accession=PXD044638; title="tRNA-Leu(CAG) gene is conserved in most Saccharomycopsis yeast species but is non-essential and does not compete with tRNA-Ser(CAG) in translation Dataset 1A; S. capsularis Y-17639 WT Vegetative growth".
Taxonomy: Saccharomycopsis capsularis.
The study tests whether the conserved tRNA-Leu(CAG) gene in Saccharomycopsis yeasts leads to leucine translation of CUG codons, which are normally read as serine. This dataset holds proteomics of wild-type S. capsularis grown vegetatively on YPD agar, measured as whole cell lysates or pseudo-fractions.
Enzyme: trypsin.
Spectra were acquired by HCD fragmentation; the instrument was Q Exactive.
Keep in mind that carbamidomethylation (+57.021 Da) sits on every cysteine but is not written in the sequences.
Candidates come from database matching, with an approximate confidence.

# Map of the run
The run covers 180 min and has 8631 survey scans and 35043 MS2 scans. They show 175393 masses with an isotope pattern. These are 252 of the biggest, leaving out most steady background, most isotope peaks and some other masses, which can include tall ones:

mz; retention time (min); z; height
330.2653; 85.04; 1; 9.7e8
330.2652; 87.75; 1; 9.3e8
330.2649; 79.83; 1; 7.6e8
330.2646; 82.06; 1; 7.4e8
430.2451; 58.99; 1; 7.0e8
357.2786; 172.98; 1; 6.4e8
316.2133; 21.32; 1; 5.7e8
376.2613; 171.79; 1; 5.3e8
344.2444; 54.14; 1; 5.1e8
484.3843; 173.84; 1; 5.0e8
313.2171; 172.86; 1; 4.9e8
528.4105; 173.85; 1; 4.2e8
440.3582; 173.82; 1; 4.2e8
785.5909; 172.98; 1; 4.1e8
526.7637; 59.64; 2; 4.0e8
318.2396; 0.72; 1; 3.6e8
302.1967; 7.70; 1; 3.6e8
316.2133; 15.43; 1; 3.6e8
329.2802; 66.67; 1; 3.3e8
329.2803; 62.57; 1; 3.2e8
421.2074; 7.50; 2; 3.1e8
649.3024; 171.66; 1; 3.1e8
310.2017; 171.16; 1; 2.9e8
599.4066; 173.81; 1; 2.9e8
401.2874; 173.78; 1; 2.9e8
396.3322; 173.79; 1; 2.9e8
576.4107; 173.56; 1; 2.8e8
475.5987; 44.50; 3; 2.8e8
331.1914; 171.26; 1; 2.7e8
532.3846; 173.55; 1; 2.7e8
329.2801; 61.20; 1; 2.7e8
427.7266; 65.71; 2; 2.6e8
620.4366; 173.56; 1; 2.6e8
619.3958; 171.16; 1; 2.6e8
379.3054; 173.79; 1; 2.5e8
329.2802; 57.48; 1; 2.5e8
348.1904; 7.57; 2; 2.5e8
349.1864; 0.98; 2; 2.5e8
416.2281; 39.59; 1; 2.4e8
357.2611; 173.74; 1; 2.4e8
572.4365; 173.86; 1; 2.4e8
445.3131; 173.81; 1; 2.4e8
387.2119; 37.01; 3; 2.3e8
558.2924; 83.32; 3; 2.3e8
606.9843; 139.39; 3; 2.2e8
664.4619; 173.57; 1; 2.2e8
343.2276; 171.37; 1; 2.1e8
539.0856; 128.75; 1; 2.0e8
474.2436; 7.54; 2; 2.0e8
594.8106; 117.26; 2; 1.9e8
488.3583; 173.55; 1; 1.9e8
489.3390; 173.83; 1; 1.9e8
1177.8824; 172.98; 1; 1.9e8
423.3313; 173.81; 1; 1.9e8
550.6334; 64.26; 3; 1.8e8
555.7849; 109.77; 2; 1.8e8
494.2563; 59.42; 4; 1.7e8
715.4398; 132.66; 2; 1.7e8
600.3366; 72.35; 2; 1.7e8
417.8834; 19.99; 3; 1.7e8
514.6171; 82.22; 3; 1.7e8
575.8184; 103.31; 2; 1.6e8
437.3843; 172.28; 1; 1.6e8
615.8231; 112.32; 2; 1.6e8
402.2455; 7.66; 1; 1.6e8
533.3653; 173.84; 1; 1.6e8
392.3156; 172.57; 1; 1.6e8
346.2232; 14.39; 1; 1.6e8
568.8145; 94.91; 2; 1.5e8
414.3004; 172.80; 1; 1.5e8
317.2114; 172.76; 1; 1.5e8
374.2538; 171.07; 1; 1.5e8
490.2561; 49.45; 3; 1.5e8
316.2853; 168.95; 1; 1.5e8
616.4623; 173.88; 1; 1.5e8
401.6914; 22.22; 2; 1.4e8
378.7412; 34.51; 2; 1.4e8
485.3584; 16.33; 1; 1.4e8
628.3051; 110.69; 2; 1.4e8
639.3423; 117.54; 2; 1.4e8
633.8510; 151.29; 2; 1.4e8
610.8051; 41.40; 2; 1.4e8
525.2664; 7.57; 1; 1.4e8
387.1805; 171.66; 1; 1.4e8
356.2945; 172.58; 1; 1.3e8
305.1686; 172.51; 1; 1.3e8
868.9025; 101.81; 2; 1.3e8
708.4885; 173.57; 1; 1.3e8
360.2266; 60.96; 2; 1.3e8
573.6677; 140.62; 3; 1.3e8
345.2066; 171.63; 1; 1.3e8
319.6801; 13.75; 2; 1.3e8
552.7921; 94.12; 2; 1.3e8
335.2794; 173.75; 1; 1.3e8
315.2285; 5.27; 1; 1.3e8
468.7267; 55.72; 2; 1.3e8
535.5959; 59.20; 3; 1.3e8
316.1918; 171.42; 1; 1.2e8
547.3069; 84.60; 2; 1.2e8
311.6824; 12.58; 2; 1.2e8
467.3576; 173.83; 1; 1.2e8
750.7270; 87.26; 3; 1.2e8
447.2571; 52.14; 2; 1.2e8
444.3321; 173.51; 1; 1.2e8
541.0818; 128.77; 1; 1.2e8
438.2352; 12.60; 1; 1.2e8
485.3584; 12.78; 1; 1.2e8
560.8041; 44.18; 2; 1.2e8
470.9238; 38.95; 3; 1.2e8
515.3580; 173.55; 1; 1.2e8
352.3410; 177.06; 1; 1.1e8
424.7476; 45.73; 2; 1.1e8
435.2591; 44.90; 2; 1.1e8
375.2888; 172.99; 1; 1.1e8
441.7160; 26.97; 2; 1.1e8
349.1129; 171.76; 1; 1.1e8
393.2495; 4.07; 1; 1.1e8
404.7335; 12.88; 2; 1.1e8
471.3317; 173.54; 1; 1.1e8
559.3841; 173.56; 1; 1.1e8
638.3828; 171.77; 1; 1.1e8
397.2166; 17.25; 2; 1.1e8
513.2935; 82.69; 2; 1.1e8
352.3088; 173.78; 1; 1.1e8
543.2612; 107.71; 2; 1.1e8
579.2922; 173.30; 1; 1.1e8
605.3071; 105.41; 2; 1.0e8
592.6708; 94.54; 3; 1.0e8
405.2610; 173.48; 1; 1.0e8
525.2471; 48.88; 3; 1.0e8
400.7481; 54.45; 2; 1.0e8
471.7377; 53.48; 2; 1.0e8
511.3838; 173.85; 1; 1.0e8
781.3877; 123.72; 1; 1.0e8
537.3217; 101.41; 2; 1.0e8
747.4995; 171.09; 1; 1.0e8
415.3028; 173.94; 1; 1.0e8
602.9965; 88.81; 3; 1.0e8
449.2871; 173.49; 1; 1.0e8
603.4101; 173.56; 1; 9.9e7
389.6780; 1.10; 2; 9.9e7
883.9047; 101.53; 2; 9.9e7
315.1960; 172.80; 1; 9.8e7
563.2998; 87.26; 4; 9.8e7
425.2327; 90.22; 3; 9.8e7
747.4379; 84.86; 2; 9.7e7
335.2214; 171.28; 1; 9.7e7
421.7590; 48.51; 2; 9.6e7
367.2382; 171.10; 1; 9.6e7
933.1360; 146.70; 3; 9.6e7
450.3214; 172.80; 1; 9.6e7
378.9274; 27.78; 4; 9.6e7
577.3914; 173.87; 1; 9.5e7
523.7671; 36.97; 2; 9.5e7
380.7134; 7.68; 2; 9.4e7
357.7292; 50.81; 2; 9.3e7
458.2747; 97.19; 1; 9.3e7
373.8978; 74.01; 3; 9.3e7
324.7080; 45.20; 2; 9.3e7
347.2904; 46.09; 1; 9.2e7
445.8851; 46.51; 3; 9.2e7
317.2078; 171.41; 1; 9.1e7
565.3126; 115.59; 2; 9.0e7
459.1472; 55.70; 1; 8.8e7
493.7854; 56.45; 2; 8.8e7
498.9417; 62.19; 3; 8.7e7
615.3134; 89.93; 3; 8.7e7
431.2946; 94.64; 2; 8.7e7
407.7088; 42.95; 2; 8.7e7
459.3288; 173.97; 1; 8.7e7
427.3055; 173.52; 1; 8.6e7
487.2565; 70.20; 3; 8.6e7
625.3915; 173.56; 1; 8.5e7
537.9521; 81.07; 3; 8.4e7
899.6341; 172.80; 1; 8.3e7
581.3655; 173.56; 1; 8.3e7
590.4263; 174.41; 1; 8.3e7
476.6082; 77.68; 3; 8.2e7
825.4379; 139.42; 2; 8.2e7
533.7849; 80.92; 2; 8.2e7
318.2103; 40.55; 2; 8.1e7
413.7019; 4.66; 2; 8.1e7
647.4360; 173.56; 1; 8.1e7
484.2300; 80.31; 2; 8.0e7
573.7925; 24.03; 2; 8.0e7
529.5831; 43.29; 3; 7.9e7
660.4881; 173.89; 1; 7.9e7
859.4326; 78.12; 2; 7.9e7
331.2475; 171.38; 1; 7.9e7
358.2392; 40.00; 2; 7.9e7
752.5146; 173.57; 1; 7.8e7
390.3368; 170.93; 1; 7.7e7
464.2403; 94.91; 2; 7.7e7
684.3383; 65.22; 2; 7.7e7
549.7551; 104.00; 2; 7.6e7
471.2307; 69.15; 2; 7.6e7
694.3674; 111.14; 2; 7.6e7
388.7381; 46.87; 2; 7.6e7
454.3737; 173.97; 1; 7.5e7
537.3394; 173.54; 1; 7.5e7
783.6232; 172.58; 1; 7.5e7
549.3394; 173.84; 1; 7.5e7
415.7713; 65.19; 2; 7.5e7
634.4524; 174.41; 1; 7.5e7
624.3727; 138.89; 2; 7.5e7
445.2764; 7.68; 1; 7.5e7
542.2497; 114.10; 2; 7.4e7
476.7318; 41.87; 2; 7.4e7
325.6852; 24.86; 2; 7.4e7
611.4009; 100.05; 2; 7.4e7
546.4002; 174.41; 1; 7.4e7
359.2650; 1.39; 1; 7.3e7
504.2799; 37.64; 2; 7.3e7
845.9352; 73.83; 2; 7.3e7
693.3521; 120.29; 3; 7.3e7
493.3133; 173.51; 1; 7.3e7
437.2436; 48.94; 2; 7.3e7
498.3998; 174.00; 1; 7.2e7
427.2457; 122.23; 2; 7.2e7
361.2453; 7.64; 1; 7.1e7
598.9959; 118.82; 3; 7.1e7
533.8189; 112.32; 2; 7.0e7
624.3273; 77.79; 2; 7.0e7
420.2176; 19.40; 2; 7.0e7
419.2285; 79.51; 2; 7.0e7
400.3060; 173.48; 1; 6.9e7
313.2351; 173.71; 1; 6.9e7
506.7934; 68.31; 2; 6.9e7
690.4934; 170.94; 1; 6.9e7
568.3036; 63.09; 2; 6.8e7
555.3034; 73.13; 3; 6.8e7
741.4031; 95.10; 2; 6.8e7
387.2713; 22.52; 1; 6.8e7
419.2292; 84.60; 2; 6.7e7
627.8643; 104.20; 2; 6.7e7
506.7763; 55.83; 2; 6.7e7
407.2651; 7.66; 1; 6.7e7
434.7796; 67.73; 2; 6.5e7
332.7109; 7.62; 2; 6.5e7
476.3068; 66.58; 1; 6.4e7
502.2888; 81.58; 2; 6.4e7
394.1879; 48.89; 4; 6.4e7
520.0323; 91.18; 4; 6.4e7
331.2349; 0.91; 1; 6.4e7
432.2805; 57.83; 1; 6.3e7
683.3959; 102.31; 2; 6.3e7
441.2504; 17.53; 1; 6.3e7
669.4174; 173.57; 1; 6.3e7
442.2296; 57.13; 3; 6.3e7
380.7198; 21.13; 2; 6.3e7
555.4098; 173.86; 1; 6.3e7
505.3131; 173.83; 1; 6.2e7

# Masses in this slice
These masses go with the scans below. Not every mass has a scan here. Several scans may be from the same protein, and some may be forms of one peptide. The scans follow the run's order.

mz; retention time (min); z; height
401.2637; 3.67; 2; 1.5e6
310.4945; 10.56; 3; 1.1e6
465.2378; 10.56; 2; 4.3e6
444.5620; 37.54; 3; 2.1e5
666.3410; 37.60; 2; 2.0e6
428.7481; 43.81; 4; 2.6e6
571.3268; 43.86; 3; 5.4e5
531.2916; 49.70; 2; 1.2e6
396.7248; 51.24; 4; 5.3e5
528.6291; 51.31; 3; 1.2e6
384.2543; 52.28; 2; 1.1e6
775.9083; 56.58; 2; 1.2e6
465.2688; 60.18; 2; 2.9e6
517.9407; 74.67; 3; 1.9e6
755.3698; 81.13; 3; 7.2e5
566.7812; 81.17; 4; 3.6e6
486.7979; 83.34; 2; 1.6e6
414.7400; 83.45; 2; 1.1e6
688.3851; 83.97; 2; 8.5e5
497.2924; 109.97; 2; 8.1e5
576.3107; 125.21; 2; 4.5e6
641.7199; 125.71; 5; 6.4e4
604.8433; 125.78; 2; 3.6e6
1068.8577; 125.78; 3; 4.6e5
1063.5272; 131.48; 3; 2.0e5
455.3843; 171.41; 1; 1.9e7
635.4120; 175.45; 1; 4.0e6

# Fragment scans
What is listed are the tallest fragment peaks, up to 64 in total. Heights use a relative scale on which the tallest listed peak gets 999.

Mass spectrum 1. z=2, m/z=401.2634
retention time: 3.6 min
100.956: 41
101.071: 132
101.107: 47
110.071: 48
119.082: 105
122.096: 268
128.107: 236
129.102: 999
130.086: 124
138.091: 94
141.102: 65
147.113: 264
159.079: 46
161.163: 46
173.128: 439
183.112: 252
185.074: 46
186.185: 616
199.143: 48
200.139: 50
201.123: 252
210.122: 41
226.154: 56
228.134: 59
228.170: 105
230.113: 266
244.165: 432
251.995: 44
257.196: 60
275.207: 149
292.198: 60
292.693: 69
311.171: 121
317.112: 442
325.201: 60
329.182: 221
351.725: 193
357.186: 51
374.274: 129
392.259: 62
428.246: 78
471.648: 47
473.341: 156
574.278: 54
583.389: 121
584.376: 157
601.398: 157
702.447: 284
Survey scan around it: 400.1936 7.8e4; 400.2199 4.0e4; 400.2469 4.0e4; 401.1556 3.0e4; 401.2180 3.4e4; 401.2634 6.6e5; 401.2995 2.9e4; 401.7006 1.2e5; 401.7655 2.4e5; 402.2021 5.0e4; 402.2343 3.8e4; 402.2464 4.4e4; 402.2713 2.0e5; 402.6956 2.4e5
Candidate: VTQVVKK
P(correct): 99%
Lower-ranked matches: none
From: ATP synthase subunit d, mitochondrial (DASC09_022570, A0AAV5QJF3, Saccharomycopsis crataegensis)
Fragment matches:
101.071  immonium Q
101.107  immonium K
129.102  y1-18
130.086  y1-17
147.113  y1
173.128  a2
183.112  b2-18
201.123  b2
257.196  y2-18
275.207  y2
292.693  y5-17^2+
311.171  b3-18
329.182  b3
351.725  y6^2+
374.274  y3
392.259  precursor-18^2+
428.246  b4
473.341  y4
584.376  y5-17
601.398  y5
702.447  y6

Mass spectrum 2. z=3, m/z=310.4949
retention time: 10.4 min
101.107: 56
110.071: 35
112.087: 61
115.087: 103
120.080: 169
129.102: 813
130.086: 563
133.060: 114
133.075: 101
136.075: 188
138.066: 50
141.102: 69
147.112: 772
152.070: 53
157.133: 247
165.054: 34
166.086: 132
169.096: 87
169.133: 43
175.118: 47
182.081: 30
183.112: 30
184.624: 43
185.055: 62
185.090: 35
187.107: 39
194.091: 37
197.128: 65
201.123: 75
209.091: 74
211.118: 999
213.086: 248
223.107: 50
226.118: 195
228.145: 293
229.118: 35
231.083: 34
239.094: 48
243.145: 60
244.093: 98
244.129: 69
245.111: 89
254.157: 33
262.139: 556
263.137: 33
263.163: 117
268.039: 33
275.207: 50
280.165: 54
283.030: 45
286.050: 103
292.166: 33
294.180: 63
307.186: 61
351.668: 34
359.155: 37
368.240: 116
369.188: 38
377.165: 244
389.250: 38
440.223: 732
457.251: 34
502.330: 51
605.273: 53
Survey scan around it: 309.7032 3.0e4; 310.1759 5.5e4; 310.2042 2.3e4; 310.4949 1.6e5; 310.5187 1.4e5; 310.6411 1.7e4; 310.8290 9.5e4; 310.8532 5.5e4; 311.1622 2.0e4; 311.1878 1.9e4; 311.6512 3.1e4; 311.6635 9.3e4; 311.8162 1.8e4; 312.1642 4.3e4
Candidate: ARPDIDDK
P(correct): 99%
Lower-ranked matches: none
From: ATP synthase subunit d, mitochondrial (DASC09_022570, A0AAV5QJF3, Saccharomycopsis crataegensis)
Fragment matches:
101.107  immonium K
112.087  immonium R-17
129.102  y1-18
130.086  y1-17
147.112  y1
185.090  int(PD-28)
201.123  int(DI-28)
211.118  b2-17
213.086  int(PD)
228.145  b2
229.118  int(DI)
244.129  y2-18
245.111  y2-17
262.139  y2
307.186  b3-18
351.668  y6^2+
359.155  y3-18
369.188  int(RPD)
377.165  y3
440.223  b4
605.273  y5

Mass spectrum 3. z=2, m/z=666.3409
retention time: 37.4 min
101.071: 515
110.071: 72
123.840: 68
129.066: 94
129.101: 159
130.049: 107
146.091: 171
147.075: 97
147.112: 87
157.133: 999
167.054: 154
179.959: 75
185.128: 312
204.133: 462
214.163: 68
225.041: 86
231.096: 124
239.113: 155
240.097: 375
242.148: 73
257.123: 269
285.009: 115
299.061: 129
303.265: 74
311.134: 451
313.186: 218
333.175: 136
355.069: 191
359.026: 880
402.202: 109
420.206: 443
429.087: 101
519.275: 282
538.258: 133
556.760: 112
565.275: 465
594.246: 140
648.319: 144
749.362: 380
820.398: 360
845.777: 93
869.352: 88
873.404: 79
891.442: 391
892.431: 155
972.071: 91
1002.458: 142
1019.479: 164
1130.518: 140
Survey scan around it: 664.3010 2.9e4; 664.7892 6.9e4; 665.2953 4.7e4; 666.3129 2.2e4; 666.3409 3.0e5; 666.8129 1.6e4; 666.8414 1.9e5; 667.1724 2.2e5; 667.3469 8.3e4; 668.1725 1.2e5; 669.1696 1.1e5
Candidate: AIQQAATEVSEGK
P(correct): 99%
Lower-ranked matches: none
From: fumarate hydratase (DASC09_044990, A0AAV5QR16, Saccharomycopsis crataegensis)
Fragment matches:
101.071  immonium Q
129.101  y1-18
147.112  y1
157.133  a2
185.128  b2
204.133  y2
231.096  int(TE)
242.148  int(IQ)
257.123  int(QQ)
313.186  b3
333.175  y3
402.202  y4-18
420.206  y4
519.275  y5
565.275  y11-18^2+
648.319  y6
749.362  y7
820.398  y8
891.442  y9
1002.458  y10-17
1130.518  y11-17

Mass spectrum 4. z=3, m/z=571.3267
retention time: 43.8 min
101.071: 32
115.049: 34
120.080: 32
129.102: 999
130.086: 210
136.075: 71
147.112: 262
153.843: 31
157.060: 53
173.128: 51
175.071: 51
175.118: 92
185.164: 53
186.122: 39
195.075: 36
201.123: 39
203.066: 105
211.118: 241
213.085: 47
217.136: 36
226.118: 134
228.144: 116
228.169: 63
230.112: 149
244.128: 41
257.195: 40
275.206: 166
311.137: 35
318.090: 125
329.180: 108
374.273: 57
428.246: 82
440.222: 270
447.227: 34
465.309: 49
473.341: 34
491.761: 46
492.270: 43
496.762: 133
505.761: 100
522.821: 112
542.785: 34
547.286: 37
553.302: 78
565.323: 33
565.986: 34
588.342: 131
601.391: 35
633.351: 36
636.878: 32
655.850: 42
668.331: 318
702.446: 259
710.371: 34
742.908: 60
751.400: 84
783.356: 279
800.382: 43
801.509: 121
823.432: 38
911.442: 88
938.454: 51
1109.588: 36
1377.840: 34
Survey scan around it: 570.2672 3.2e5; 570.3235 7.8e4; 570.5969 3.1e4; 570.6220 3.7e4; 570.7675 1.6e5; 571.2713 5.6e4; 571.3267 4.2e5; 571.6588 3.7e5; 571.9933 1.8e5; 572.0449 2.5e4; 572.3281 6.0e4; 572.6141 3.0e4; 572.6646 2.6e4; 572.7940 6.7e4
Relative to scan 2, this peptide measures about 782.50 Da heavier. Recurring here: scan 2's b2, b4 and y1. Shifted by that mass, divided by the ion's charge: scan 2's y6^2+ to 742.908 (y13^2+ here).
Candidate: ARPDIDDKVTQVVKK
P(correct): 99%
Lower-ranked matches: none
From: ATP synthase subunit d, mitochondrial (DASC09_022570, A0AAV5QJF3, Saccharomycopsis crataegensis)
Fragment matches:
101.071  immonium Q
129.102  y1-18
130.086  y1-17
147.112  y1
173.128  int(VT-28)
201.123  int(VT)
211.118  b2-17
213.085  int(PD)
228.144  b2
228.169  int(KV)
230.112  int(TQ)
244.128  int(DK)
257.195  y2-18
275.206  y2
329.180  int(VTQ)
374.273  y3
428.246  int(VTQV)
440.222  b4
447.227  b8-18^2+
465.309  y8^2+
473.341  y4
496.762  b9-18^2+
505.761  b9^2+
522.821  y9^2+
547.286  b10-18^2+
553.302  b5
565.323  precursor-18^3+
601.391  y5
636.878  y11^2+
668.331  b6
702.446  y6
710.371  b13-18^2+
742.908  y13^2+
783.356  b7
801.509  y7
911.442  b8

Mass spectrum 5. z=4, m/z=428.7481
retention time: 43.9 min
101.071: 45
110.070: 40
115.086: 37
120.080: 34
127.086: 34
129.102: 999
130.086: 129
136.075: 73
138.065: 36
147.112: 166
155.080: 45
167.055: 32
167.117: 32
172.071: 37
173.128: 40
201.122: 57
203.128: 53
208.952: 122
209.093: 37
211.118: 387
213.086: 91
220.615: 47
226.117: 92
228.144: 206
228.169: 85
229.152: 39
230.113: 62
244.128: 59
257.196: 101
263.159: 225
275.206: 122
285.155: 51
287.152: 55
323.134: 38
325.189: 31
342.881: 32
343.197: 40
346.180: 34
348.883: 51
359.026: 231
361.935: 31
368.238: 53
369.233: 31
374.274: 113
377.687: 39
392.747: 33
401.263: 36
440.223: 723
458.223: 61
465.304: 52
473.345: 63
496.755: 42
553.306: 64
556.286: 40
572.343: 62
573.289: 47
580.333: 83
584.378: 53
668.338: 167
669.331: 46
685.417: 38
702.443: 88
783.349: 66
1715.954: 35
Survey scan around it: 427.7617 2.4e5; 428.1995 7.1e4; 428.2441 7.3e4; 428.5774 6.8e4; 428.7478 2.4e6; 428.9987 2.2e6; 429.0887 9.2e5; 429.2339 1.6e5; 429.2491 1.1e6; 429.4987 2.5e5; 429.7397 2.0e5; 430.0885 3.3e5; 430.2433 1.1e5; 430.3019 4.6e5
The same neutral mass as scan 4, in a different charge state and at about the same time. Recurring here: scan 4's b6, b7, y1, y2, y3, y4, y6 and y8^2+.
Candidate: ARPDIDDKVTQVVKK
P(correct): 99%
Lower-ranked matches: none
From: ATP synthase subunit d, mitochondrial (DASC09_022570, A0AAV5QJF3, Saccharomycopsis crataegensis)
Fragment matches:
101.071  immonium Q
129.102  y1-18
130.086  y1-17
147.112  y1
173.128  int(VT-28)
201.122  int(VT)
211.118  b2-17
213.086  int(PD)
220.615  b4^2+
228.144  b2
228.169  int(KV)
230.113  int(TQ)
244.128  int(DK)
257.196  y2-18
275.206  y2
343.197  int(DKV)
348.883  y9^3+
374.274  y3
392.747  y7-17^2+
401.263  y7^2+
440.223  b4
458.223  int(DDKV)
465.304  y8^2+
473.345  y4
496.755  b9-18^2+
553.306  b5
556.286  b10^2+
580.333  y10^2+
584.378  y5-17
668.338  b6
685.417  y6-17
702.443  y6
783.349  b7

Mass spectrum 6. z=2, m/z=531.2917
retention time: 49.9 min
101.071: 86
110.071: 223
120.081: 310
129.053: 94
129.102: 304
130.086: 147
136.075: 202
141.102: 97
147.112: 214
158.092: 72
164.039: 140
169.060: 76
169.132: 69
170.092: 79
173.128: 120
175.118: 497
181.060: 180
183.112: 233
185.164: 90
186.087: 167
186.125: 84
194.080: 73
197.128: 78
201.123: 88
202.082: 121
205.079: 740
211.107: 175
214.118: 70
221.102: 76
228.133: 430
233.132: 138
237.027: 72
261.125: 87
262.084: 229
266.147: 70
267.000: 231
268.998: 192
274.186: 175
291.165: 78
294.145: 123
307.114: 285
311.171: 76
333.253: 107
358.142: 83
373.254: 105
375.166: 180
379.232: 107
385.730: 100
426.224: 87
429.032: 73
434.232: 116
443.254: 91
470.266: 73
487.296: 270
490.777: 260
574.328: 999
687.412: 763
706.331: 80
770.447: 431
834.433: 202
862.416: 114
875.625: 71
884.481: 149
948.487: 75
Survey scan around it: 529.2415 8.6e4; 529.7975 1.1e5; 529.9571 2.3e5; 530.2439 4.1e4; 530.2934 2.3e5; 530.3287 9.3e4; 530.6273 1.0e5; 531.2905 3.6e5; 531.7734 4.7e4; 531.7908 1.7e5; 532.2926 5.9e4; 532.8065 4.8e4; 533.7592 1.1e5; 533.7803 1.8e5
Candidate: LNM[Oxidation]LSNVVR
P(correct): 99%
Lower-ranked matches: none
From: 2-oxoglutarate dehydrogenase, mitochondrial (DASC09_060480, A0AAV5QVJ2, Saccharomycopsis crataegensis)
Fragment matches:
158.092  y1-17
175.118  y1
211.107  b2-17
228.133  b2
274.186  y2
311.171  b3-64
358.142  b3-17
373.254  y3
375.166  b3
470.266  y4-17
487.296  y4
574.328  y5
687.412  y6
770.447  y7-64
948.487  y8

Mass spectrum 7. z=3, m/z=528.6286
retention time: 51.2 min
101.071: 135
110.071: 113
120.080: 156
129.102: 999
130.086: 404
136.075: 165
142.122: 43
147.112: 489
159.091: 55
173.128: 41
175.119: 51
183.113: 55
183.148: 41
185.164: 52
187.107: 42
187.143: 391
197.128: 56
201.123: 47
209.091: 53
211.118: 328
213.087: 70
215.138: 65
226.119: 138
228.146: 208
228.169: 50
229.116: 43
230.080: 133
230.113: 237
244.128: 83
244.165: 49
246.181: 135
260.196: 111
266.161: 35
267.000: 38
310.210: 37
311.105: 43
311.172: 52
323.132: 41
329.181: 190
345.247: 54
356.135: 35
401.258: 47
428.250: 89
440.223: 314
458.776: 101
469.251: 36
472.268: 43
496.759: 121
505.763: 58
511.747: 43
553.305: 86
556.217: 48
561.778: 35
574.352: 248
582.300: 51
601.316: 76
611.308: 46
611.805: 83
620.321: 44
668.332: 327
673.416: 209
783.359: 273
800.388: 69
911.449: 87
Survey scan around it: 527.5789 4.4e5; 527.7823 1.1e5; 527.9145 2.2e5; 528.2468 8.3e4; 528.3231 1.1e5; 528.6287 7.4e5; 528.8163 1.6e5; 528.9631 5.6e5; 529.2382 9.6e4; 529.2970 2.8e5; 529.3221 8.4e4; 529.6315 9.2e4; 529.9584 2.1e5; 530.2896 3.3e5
Compared with scan 4, this peptide measures about 128.09 Da lighter. The peaks in common include that scan's b2, b4, b5, b6, b7, b8, b9^2+ and y1. Moved by the same mass, divided by the ion's charge: that scan's y3 to 246.181 (y2 here), y4 to 345.247 (y3 here), y6 to 574.352 (y5 here), y7 to 673.416 (y6 here), y8^2+ to 401.258 (y7^2+ here).
Candidate: ARPDIDDKVTQVVK
P(correct): 99%
Lower-ranked matches: none
From: ATP synthase subunit d, mitochondrial (DASC09_022570, A0AAV5QJF3, Saccharomycopsis crataegensis)
Fragment matches:
101.071  immonium Q
129.102  y1-18
130.086  y1-17
147.112  y1
173.128  y3^2+
183.113  int(VT-18)
201.123  int(VT)
211.118  b2-17
213.087  int(PD)
228.146  b2
228.169  y2-18
229.116  int(DI)
230.113  int(TQ)
244.128  int(DK)
246.181  y2
311.172  int(VTQ-18)
329.181  int(VTQ)
345.247  y3
401.258  y7^2+
428.250  int(VTQV)
440.223  b4
458.776  y8^2+
496.759  b9-18^2+
505.763  b9^2+
553.305  b5
574.352  y5
611.308  b11-18^2+
611.805  b11-17^2+
620.321  b11^2+
668.332  b6
673.416  y6
783.359  b7
911.449  b8

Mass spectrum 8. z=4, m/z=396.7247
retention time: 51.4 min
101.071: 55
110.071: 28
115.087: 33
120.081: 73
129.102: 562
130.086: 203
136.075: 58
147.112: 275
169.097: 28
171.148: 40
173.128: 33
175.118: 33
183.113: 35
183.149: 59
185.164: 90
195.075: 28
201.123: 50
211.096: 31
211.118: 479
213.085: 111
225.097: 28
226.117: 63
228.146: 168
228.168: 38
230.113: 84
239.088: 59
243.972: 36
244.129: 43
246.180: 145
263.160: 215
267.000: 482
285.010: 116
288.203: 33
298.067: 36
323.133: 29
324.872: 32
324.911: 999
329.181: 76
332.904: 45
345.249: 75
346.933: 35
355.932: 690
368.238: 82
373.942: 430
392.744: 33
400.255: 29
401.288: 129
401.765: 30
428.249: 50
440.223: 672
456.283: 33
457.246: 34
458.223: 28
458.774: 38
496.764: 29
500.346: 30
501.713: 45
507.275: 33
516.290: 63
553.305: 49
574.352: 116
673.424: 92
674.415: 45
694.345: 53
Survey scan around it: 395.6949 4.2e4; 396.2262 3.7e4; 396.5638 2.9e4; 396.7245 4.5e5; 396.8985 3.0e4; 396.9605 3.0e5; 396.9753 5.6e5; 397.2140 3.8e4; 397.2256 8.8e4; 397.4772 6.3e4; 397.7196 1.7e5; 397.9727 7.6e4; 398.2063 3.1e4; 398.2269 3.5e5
Same neutral mass as scan 7, at another charge and at about the same time. Recurring here: that scan's b5, y1, y2, y3, y3^2+, y5, y6 and y8^2+.
Candidate: ARPDIDDKVTQVVK
P(correct): 99%
Lower-ranked matches: none
From: ATP synthase subunit d, mitochondrial (DASC09_022570, A0AAV5QJF3, Saccharomycopsis crataegensis)
Fragment matches:
101.071  immonium Q
129.102  y1-18
130.086  y1-17
147.112  y1
173.128  y3^2+
211.118  b2-17
228.146  b2
228.168  y2-18
246.180  y2
329.181  int(VTQ)
345.249  y3
392.744  y7-17^2+
428.249  int(VTQV)
440.223  b4
456.283  y4-17
458.223  int(DDKV)
458.774  y8^2+
496.764  b9-18^2+
507.275  y9-18^2+
516.290  y9^2+
553.305  b5
574.352  y5
673.424  y6

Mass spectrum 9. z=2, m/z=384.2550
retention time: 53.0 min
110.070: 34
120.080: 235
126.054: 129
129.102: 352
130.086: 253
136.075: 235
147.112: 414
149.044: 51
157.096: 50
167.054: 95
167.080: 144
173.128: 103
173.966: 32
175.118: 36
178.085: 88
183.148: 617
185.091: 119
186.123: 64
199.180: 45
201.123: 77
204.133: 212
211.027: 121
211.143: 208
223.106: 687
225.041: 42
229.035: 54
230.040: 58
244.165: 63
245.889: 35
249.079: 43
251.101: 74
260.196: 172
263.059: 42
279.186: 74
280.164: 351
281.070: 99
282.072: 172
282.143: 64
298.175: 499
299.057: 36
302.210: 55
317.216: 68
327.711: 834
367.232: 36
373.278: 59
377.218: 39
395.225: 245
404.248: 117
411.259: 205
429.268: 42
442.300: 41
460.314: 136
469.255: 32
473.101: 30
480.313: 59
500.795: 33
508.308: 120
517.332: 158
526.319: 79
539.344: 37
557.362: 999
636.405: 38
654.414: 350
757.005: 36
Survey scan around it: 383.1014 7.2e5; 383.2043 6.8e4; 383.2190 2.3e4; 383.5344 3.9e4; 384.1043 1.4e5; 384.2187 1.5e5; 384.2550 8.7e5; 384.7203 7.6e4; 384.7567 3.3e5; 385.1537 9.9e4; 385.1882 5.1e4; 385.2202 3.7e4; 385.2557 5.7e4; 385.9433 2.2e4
Candidate: LPPSLIK
P(correct): 99%
Lower-ranked matches: none
From: fumarate hydratase (DASC09_044990, A0AAV5QR16, Saccharomycopsis crataegensis)
Fragment matches:
129.102  y1-18
130.086  y1-17
147.112  y1
157.096  int(PS-28)
167.080  int(PS-18)
173.128  int(SL-28)
183.148  a2
185.091  int(PS)
201.123  int(SL)
211.143  b2
260.196  y2
279.186  y5^2+
280.164  int(PSL-18)
282.143  int(PPS)
298.175  int(PSL)
327.711  y6^2+
367.232  a4
373.278  y3
377.218  b4-18
395.225  b4
411.259  int(PSLI)
442.300  y4-18
460.314  y4
480.313  a5
508.308  b5
539.344  y5-18
557.362  y5
636.405  y6-18
654.414  y6

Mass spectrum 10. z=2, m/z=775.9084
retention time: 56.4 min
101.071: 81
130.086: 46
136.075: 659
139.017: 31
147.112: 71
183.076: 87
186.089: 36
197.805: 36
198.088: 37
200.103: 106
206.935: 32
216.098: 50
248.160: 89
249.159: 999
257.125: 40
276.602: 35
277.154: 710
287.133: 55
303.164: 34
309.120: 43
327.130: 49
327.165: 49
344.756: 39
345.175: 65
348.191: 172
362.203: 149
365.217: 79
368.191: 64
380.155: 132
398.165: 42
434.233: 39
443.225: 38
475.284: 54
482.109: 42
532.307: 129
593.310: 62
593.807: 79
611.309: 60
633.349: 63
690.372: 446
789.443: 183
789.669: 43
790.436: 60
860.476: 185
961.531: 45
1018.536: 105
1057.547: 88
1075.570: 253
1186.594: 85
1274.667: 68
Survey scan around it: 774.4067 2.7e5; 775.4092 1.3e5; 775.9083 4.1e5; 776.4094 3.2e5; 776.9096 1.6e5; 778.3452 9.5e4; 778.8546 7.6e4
Candidate: CLAQGGTAVGTGLNTK selected as M+3
P(correct): 90%
Lower-ranked matches: none
From: fumarate hydratase (DASC09_044990, A0AAV5QR16, Saccharomycopsis crataegensis)
Fragment matches:
101.071  immonium Q
130.086  y1-17
147.112  y1
198.088  int(GGT-18)
216.098  int(GGT)
248.160  y2
257.125  int(AQG)
287.133  int(GGTA)
345.175  y3-17
362.203  y3
475.284  y4
532.307  y5
593.310  y13-18^2+
593.807  y13-17^2+
633.349  y6
690.372  y7
789.443  y8
860.476  y9
961.531  y10
1018.536  y11
1057.547  y12-18
1075.570  y12
1186.594  b13
1274.667  y14

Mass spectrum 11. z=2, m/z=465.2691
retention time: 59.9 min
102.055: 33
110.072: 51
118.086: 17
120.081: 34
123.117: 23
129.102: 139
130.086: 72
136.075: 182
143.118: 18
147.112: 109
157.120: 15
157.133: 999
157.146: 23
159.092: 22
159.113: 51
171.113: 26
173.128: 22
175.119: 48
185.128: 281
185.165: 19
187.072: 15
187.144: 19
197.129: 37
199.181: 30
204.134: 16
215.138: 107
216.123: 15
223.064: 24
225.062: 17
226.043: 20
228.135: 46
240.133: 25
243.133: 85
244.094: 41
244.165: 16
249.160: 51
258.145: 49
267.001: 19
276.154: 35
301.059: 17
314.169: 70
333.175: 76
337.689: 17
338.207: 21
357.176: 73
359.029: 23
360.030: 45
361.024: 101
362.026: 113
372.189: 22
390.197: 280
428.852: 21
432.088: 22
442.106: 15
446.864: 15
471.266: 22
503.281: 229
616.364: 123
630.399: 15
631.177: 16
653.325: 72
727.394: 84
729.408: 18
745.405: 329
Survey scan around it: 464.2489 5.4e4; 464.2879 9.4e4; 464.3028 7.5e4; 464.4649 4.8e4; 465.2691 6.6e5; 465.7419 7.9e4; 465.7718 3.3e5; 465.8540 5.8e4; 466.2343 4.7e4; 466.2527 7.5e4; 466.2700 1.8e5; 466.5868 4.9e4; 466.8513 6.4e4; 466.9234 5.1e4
Candidate: AIELLGGEK
P(correct): 99%
Lower-ranked matches: none
From: a variant or close relative of fumarate hydratase (DASC09_044990, A0AAV5QR16, Saccharomycopsis crataegensis)
Fragment matches:
102.055  immonium E
129.102  y1-18
130.086  y1-17
143.118  int(LG-28)
147.112  y1
157.133  a2
171.113  int(LG)
185.128  b2
187.072  int(GE)
215.138  int(IE-28)
228.135  int(LGG)
243.133  int(IE)
244.094  int(GGE)
258.145  y2-18
276.154  y2
314.169  b3
333.175  y3
357.176  int(LGGE)
372.189  y4-18
390.197  y4
503.281  y5
616.364  y6
727.394  y7-18
745.405  y7

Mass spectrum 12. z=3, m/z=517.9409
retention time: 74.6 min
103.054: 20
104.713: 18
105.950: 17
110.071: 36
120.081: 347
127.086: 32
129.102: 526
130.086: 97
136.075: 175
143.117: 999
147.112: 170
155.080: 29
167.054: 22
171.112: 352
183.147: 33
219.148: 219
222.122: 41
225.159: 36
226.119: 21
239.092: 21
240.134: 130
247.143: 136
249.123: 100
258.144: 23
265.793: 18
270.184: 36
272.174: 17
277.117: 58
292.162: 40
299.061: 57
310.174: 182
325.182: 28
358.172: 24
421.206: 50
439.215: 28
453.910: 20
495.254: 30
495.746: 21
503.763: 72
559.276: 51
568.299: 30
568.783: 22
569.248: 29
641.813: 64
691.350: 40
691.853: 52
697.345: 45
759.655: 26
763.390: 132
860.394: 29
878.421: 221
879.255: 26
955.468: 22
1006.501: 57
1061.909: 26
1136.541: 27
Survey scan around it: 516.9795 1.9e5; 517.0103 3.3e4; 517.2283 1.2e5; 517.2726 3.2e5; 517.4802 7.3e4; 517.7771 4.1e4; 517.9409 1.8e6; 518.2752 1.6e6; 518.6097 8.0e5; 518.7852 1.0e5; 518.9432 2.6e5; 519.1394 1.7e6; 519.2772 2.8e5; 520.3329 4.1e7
Candidate: none found

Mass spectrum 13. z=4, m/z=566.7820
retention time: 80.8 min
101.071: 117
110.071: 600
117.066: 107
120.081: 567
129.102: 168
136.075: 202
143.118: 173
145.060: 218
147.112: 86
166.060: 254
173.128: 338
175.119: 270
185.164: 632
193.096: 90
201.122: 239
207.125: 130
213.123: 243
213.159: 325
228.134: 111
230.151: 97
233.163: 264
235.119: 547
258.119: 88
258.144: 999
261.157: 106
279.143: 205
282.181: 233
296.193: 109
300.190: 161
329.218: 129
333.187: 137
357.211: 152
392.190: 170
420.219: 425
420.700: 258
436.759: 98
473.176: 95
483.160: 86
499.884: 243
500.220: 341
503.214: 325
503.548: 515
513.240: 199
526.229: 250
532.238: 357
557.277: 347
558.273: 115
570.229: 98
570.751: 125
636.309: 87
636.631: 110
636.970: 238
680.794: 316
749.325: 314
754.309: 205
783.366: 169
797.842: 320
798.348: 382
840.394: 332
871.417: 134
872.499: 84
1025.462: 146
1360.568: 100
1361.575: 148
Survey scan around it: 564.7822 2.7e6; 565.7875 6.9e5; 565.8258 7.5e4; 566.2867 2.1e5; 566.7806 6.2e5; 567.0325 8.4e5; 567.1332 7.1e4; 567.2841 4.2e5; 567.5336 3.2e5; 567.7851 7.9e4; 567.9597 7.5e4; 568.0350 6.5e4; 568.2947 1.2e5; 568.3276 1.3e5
Candidate: SGLVLSLPHGYDGQGPEHSSAR
P(correct): 99%
Lower-ranked matches: none
From: 2-oxoglutarate dehydrogenase, mitochondrial (DASC09_060480, A0AAV5QVJ2, Saccharomycopsis crataegensis)
Fragment matches:
101.071  immonium Q
110.071  immonium H
117.066  a2
136.075  immonium Y
145.060  b2
173.128  int(LS-28)
175.119  y1
185.164  int(LV-28)
201.122  int(LS)
207.125  int(PH-28)
213.159  int(LV)
230.151  a3
235.119  int(PH)
258.144  b3
279.143  y5^2+
282.181  int(VLS-18)
300.190  int(VLS)
329.218  a4
333.187  y3
357.211  b4
392.190  y7^2+
420.219  y4
420.700  y8^2+
473.176  int(HGYD)
499.884  y14^3+
500.220  y14^3+ isotope
513.240  y10^2+
532.238  y15^3+
557.277  y5
570.229  int(PHGYD)
570.751  y11^2+
636.631  y18^3+
636.970  y18^3+ isotope
680.794  y13^2+
749.325  y14^2+
783.366  y7
797.842  y15^2+
798.348  y15^2+ isotope
840.394  y8
1025.462  y10
1360.568  y13
1361.575  y13 isotope

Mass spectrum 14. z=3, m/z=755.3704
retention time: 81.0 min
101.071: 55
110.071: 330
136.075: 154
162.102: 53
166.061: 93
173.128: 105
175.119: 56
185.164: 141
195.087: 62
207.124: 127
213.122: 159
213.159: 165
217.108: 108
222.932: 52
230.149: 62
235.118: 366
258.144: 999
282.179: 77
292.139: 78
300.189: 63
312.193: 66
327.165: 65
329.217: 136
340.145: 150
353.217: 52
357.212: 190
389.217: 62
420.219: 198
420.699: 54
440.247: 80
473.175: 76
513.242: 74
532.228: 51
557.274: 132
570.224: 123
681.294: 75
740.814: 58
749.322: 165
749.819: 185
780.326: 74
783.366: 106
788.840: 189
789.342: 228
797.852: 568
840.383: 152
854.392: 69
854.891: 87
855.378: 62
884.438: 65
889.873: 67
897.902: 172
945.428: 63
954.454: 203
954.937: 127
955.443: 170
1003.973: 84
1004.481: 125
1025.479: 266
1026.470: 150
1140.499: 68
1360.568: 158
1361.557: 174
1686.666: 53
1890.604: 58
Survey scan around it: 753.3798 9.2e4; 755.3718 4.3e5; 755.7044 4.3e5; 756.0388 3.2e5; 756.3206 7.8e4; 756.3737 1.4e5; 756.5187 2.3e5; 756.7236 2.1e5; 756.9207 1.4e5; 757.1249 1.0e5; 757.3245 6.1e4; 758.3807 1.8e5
The same neutral mass as scan 13, at another charge and at about the same time. Shared peaks include that scan's y7, y8, y8^2+, y10, y10^2+, y13, y14^2+ and y15^2+.
Candidate: SGLVLSLPHGYDGQGPEHSSAR
P(correct): 99%
Lower-ranked matches: none
From: 2-oxoglutarate dehydrogenase, mitochondrial (DASC09_060480, A0AAV5QVJ2, Saccharomycopsis crataegensis)
Fragment matches:
101.071  immonium Q
110.071  immonium H
136.075  immonium Y
175.119  y1
185.164  int(LV-28)
195.087  int(HG)
207.124  int(PH-28)
213.159  int(LV)
230.149  a3
235.118  int(PH)
258.144  b3
282.179  int(VLS-18)
292.139  int(PHG)
300.189  int(VLS)
329.217  a4
357.212  b4
420.219  y4
420.699  y8^2+
473.175  int(HGYD)
513.242  y10^2+
557.274  y5
570.224  int(PHGYD)
740.814  y14-17^2+
749.322  y14^2+
749.819  y14^2+ isotope
783.366  y7
788.840  y15-18^2+
789.342  y15-17^2+
797.852  y15^2+
840.383  y8
854.392  y16^2+
854.891  y16^2+ isotope
897.902  y17^2+
954.454  y18^2+
1003.973  y19^2+
1004.481  y19^2+ isotope
1025.479  y10
1140.499  y11
1360.568  y13

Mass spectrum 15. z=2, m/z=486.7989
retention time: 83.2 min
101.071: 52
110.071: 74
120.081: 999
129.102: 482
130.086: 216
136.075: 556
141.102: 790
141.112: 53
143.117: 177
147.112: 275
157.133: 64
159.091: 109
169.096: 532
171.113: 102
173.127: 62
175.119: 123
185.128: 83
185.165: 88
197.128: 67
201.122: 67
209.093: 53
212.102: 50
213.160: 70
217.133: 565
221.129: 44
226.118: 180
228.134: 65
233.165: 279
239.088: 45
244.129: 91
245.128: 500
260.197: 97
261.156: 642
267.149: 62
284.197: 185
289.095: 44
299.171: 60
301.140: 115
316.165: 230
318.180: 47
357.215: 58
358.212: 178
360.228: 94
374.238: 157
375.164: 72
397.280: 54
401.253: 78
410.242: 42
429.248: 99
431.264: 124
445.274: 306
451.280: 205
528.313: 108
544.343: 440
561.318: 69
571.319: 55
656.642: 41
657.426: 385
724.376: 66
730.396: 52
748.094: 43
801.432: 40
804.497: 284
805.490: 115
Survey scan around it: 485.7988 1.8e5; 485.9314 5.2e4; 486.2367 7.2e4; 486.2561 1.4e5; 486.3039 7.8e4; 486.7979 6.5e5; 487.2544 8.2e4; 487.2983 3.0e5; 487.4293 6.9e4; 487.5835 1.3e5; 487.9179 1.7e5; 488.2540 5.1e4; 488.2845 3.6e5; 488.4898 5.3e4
Candidate: APFIVALNK
P(correct): 99%
Lower-ranked matches: none
From: Eukaryotic translation initiation factor 5B (DASC09_022390, A0AAV5QJK6, Saccharomycopsis crataegensis)
Fragment matches:
120.081  immonium F
129.102  y1-18
130.086  y1-17
141.102  a2
143.117  int(VA-28)
147.112  y1
157.133  int(AL-28)
169.096  b2
171.113  int(VA)
185.128  int(AL)
185.165  int(IV-28)
213.160  int(IV)
217.133  int(PF-28)
228.134  int(LN)
244.129  y2-17
245.128  int(PF)
261.156  y2
284.197  int(IVA)
299.171  int(ALN)
316.165  b3
357.215  y3-17
358.212  int(PFI)
360.228  int(FIV)
374.238  y3
397.280  int(IVAL)
401.253  a4
429.248  b4
431.264  int(FIVA)
445.274  y4
451.280  y8^2+
528.313  b5
544.343  y5
657.426  y6
804.497  y7

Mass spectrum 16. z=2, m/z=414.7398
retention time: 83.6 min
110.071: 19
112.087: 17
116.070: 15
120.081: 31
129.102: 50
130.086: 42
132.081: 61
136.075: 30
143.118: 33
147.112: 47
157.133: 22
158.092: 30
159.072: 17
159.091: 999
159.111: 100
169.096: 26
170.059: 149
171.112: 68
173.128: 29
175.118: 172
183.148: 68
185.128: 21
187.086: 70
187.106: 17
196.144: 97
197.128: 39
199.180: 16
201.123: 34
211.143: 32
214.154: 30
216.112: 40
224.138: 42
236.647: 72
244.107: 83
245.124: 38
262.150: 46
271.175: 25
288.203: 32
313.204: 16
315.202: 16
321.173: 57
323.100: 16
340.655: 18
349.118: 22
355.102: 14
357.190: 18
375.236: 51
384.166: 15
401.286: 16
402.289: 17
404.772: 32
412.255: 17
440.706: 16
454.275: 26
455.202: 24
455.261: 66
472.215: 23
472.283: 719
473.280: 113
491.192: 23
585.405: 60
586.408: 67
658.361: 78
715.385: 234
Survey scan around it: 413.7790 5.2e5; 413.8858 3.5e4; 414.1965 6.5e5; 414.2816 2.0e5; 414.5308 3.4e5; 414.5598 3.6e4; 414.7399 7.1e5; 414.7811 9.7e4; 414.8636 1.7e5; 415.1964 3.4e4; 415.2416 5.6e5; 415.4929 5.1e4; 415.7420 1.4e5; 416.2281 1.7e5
Candidate: IGWPLSR
P(correct): 99%
Lower-ranked matches: none
From: Translation initiation factor eIF2 subunit alpha (DASC09_025790, A0AAV5QKV1, Saccharomycopsis crataegensis)
Fragment matches:
112.087  immonium R-17
143.118  a2
158.092  y1-17
159.091  immonium W
171.112  b2
173.128  int(LS-28)
175.118  y1
183.148  int(PL-28)
201.123  int(LS)
211.143  int(PL)
216.112  int(GW-28)
236.647  y4^2+
244.107  int(GW)
245.124  y2-17
262.150  y2
321.173  y5-17^2+
357.190  b3
375.236  y3
454.275  y4-18
455.261  y4-17
472.283  y4
658.361  y5
715.385  y6

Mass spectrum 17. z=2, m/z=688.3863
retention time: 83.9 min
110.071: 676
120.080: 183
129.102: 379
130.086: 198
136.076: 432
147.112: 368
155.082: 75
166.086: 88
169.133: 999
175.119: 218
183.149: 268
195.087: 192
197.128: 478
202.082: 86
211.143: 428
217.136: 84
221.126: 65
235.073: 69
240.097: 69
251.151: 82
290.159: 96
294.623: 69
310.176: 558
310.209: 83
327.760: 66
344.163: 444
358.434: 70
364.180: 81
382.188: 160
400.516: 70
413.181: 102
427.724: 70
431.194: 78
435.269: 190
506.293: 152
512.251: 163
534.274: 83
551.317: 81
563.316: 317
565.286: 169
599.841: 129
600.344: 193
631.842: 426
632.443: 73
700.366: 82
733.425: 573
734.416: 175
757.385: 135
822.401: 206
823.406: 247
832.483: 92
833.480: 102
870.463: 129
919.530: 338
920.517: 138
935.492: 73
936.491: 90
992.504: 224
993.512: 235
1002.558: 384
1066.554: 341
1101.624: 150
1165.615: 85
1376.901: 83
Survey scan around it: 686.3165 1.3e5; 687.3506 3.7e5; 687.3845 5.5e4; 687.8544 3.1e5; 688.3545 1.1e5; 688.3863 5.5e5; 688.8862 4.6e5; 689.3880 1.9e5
Candidate: IPVM[Oxidation]SVGLGP[Oxidation]VFK
P(correct): 35%
Lower-ranked matches: other [65%]
From: Eukaryotic translation initiation factor 5B (DASC09_022390, A0AAV5QJK6, Saccharomycopsis crataegensis), if the peptide is right
Fragment matches:
120.080  immonium F
129.102  y1-18
130.086  y1-17
147.112  y1
183.149  a2
211.143  b2
310.209  b3
344.163  int(PVM[Oxidation])
431.194  int(PVM[Oxidation]S)
506.293  y4
563.316  y5
599.841  y12-64^2+
631.842  y12^2+
700.366  b7
733.425  y7
832.483  y8
870.463  b9
919.530  y9
1002.558  y10-64
1066.554  y10
1101.624  y11-64
1165.615  y11

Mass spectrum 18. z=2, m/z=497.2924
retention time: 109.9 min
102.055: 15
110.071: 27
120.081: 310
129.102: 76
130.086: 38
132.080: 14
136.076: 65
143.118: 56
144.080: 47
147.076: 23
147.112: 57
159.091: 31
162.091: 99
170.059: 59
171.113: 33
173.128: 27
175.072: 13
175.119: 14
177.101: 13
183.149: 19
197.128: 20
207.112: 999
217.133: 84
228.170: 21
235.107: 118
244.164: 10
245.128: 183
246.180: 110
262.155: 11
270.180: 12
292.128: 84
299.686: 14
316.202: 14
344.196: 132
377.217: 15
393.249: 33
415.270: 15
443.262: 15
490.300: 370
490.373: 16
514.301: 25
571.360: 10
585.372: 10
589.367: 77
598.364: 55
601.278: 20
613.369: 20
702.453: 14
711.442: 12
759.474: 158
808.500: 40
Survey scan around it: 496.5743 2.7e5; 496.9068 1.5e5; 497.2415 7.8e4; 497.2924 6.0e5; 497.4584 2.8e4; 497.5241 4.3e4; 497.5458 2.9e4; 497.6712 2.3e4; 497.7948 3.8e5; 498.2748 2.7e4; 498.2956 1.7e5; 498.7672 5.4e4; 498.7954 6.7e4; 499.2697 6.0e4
Candidate: SFGIVPFVK
P(correct): 99%
Lower-ranked matches: none
From: Carbamoyl phosphate synthase arginine-specific large chain (DASC09_018130, A0AAV5QI21, Saccharomycopsis crataegensis)
Fragment matches:
120.081  immonium F
129.102  y1-18
130.086  y1-17
143.118  int(GI-28)
147.112  y1
171.113  int(GI)
197.128  int(VP)
207.112  a2
217.133  int(PF-28)
228.170  y2-18
235.107  b2
245.128  int(PF)
246.180  y2
270.180  int(GIV)
292.128  b3
344.196  int(VPF)
393.249  y3
443.262  int(VPFV)
490.300  y4
589.367  y5
702.453  y6
759.474  y7

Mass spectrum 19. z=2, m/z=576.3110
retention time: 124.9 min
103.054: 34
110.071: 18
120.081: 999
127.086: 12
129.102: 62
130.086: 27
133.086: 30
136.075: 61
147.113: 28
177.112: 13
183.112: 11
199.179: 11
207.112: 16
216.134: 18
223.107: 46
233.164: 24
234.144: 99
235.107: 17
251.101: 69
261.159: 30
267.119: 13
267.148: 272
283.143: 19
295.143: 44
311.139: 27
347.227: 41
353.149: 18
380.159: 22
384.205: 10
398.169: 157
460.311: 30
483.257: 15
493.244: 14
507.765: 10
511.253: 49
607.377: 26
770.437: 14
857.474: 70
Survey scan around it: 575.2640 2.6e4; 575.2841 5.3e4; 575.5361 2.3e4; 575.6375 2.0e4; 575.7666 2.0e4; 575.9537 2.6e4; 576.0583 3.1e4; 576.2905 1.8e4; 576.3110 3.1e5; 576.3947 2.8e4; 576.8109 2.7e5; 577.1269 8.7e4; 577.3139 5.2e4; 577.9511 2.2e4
Candidate: FFSYFLISK
P(correct): 99%
Lower-ranked matches: none
From: MICOS complex subunit MIC60 (DASC09_062940, A0AAV5QWE4, Saccharomycopsis crataegensis)
Fragment matches:
120.081  immonium F
129.102  y1-18
130.086  y1-17
136.075  immonium Y
147.113  y1
207.112  int(FS-28)
216.134  y2-18
223.107  int(SY-28)
233.164  int(FL-28)
234.144  y2
235.107  int(FS)
251.101  int(SY)
261.159  int(FL)
267.148  a2
283.143  int(YF-28)
295.143  b2
311.139  int(YF)
347.227  y3
380.159  int(FSY-18)
398.169  int(FSY)
460.311  y4
511.253  int(SYFL)
607.377  y5
770.437  y6
857.474  y7

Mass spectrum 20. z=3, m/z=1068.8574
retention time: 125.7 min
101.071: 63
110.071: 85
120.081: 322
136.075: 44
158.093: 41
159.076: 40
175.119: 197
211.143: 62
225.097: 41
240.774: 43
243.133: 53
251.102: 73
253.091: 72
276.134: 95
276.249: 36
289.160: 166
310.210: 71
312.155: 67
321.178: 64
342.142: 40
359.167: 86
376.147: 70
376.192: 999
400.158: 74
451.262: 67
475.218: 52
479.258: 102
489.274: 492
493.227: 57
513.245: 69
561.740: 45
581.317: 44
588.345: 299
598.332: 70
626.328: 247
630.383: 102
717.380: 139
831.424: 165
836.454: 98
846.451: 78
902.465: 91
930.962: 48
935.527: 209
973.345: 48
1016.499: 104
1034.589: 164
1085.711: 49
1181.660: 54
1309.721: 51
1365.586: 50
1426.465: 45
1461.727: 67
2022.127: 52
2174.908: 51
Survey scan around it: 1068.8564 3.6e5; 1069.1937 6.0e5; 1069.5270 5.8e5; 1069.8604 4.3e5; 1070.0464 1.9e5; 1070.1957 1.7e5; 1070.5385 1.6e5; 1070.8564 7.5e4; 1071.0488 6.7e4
Candidate: LIDHFPLVVFQTGSGTQSNM[Oxidation]NANEVISNR
P(correct): 99%
Lower-ranked matches: none
From: fumarate hydratase (DASC09_044990, A0AAV5QR16, Saccharomycopsis crataegensis)
Fragment matches:
101.071  immonium Q
110.071  immonium H
120.081  immonium F
158.093  y1-17
159.076  int(TG)
175.119  y1
211.143  int(PL)
225.097  int(DH-28)
253.091  int(DH)
276.134  int(FQ)
289.160  y2
310.210  int(PLV)
359.167  y3-17
376.192  y3
400.158  int(DHF)
451.262  a4
479.258  b4
489.274  y4
513.245  int(IDHF)
588.345  y5
598.332  a5
626.328  b5
717.380  y6
831.424  y7
836.454  b7
902.465  y8
935.527  b8
1016.499  y9
1034.589  b9
1181.660  b10
1309.721  b11

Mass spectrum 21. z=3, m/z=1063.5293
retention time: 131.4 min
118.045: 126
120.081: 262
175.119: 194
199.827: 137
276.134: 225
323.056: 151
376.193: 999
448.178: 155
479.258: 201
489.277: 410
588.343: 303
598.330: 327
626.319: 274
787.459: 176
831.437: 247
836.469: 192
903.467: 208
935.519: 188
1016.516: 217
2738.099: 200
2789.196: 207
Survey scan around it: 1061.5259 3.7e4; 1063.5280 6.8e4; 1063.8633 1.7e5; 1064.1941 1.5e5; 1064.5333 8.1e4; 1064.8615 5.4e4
Relative to scan 20, this peptide measures about 15.98 Da lighter. Shared peaks include that scan's b7, b8, y1, y3, y4, y5, y7 and y9.
Candidate: LIDHFPLVVFQTGSGTQSNMNANEVISNR
P(correct): 90%
Lower-ranked matches: none
From: fumarate hydratase (DASC09_044990, A0AAV5QR16, Saccharomycopsis crataegensis)
Fragment matches:
120.081  immonium F
175.119  y1
276.134  int(FQ)
376.193  y3
479.258  b4
489.277  y4
588.343  y5
598.330  a5
626.319  b5
831.437  y7
836.469  b7
935.519  b8
1016.516  y9

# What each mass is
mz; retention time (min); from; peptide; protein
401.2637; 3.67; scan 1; VTQVVKK; ATP synthase subunit d, mitochondrial (A0AAV5QJF3)
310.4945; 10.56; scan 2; ARPDIDDK; ATP synthase subunit d, mitochondrial (A0AAV5QJF3)
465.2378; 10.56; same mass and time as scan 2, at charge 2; ARPDIDDK; ATP synthase subunit d, mitochondrial (A0AAV5QJF3)
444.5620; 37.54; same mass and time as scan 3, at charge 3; AIQQAATEVSEGK; fumarate hydratase (A0AAV5QR16)
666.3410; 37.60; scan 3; AIQQAATEVSEGK; fumarate hydratase (A0AAV5QR16)
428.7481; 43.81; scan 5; ARPDIDDKVTQVVKK; ATP synthase subunit d, mitochondrial (A0AAV5QJF3)
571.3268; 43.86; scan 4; ARPDIDDKVTQVVKK; ATP synthase subunit d, mitochondrial (A0AAV5QJF3)
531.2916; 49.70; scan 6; LNM[Oxidation]LSNVVR; 2-oxoglutarate dehydrogenase, mitochondrial (A0AAV5QVJ2)
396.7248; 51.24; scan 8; ARPDIDDKVTQVVK; ATP synthase subunit d, mitochondrial (A0AAV5QJF3)
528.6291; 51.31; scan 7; ARPDIDDKVTQVVK; ATP synthase subunit d, mitochondrial (A0AAV5QJF3)
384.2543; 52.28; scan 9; LPPSLIK; fumarate hydratase (A0AAV5QR16)
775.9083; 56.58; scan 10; CLAQGGTAVGTGLNTK selected as M+3; fumarate hydratase (A0AAV5QR16)
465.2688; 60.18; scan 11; AIELLGGEK; a variant or close relative of fumarate hydratase (A0AAV5QR16)
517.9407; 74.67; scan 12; unlabelled; -
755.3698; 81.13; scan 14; SGLVLSLPHGYDGQGPEHSSAR; 2-oxoglutarate dehydrogenase, mitochondrial (A0AAV5QVJ2)
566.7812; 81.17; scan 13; SGLVLSLPHGYDGQGPEHSSAR; 2-oxoglutarate dehydrogenase, mitochondrial (A0AAV5QVJ2)
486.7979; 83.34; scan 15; APFIVALNK; Eukaryotic translation initiation factor 5B (A0AAV5QJK6)
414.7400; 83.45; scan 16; IGWPLSR; Translation initiation factor eIF2 subunit alpha (A0AAV5QKV1)
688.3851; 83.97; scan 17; IPVM[Oxidation]SVGLGP[Oxidation]VFK (only a guess); Eukaryotic translation initiation factor 5B (A0AAV5QJK6), if the peptide is right
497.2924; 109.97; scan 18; SFGIVPFVK; Carbamoyl phosphate synthase arginine-specific large chain (A0AAV5QI21)
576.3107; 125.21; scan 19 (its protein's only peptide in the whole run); FFSYFLISK; MICOS complex subunit MIC60 (A0AAV5QWE4) (rests on one peptide)
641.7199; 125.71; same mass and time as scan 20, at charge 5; LIDHFPLVVFQTGSGTQSNM[Oxidation]NANEVISNR; fumarate hydratase (A0AAV5QR16)
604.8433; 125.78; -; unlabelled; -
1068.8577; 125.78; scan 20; LIDHFPLVVFQTGSGTQSNM[Oxidation]NANEVISNR; fumarate hydratase (A0AAV5QR16)
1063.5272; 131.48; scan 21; LIDHFPLVVFQTGSGTQSNMNANEVISNR; fumarate hydratase (A0AAV5QR16)
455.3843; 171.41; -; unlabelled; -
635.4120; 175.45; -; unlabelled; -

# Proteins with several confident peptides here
- Scans 1, 2, 4, 5, 7 and 8: 4 peptides of ATP synthase subunit d, mitochondrial (DASC09_022570, A0AAV5QJF3, Saccharomycopsis crataegensis). These scans cover residues 141-155 of its 173 residues.
- Scans 3, 9, 10, 11, 20 and 21: 5 peptides of fumarate hydratase (DASC09_044990, A0AAV5QR16, Saccharomycopsis crataegensis) or of its close relatives.
- Scans 6, 13 and 14: 2 peptides of 2-oxoglutarate dehydrogenase, mitochondrial (DASC09_060480, A0AAV5QVJ2, Saccharomycopsis crataegensis). These scans cover residues 304-312 and 761-782 of its 1008 residues.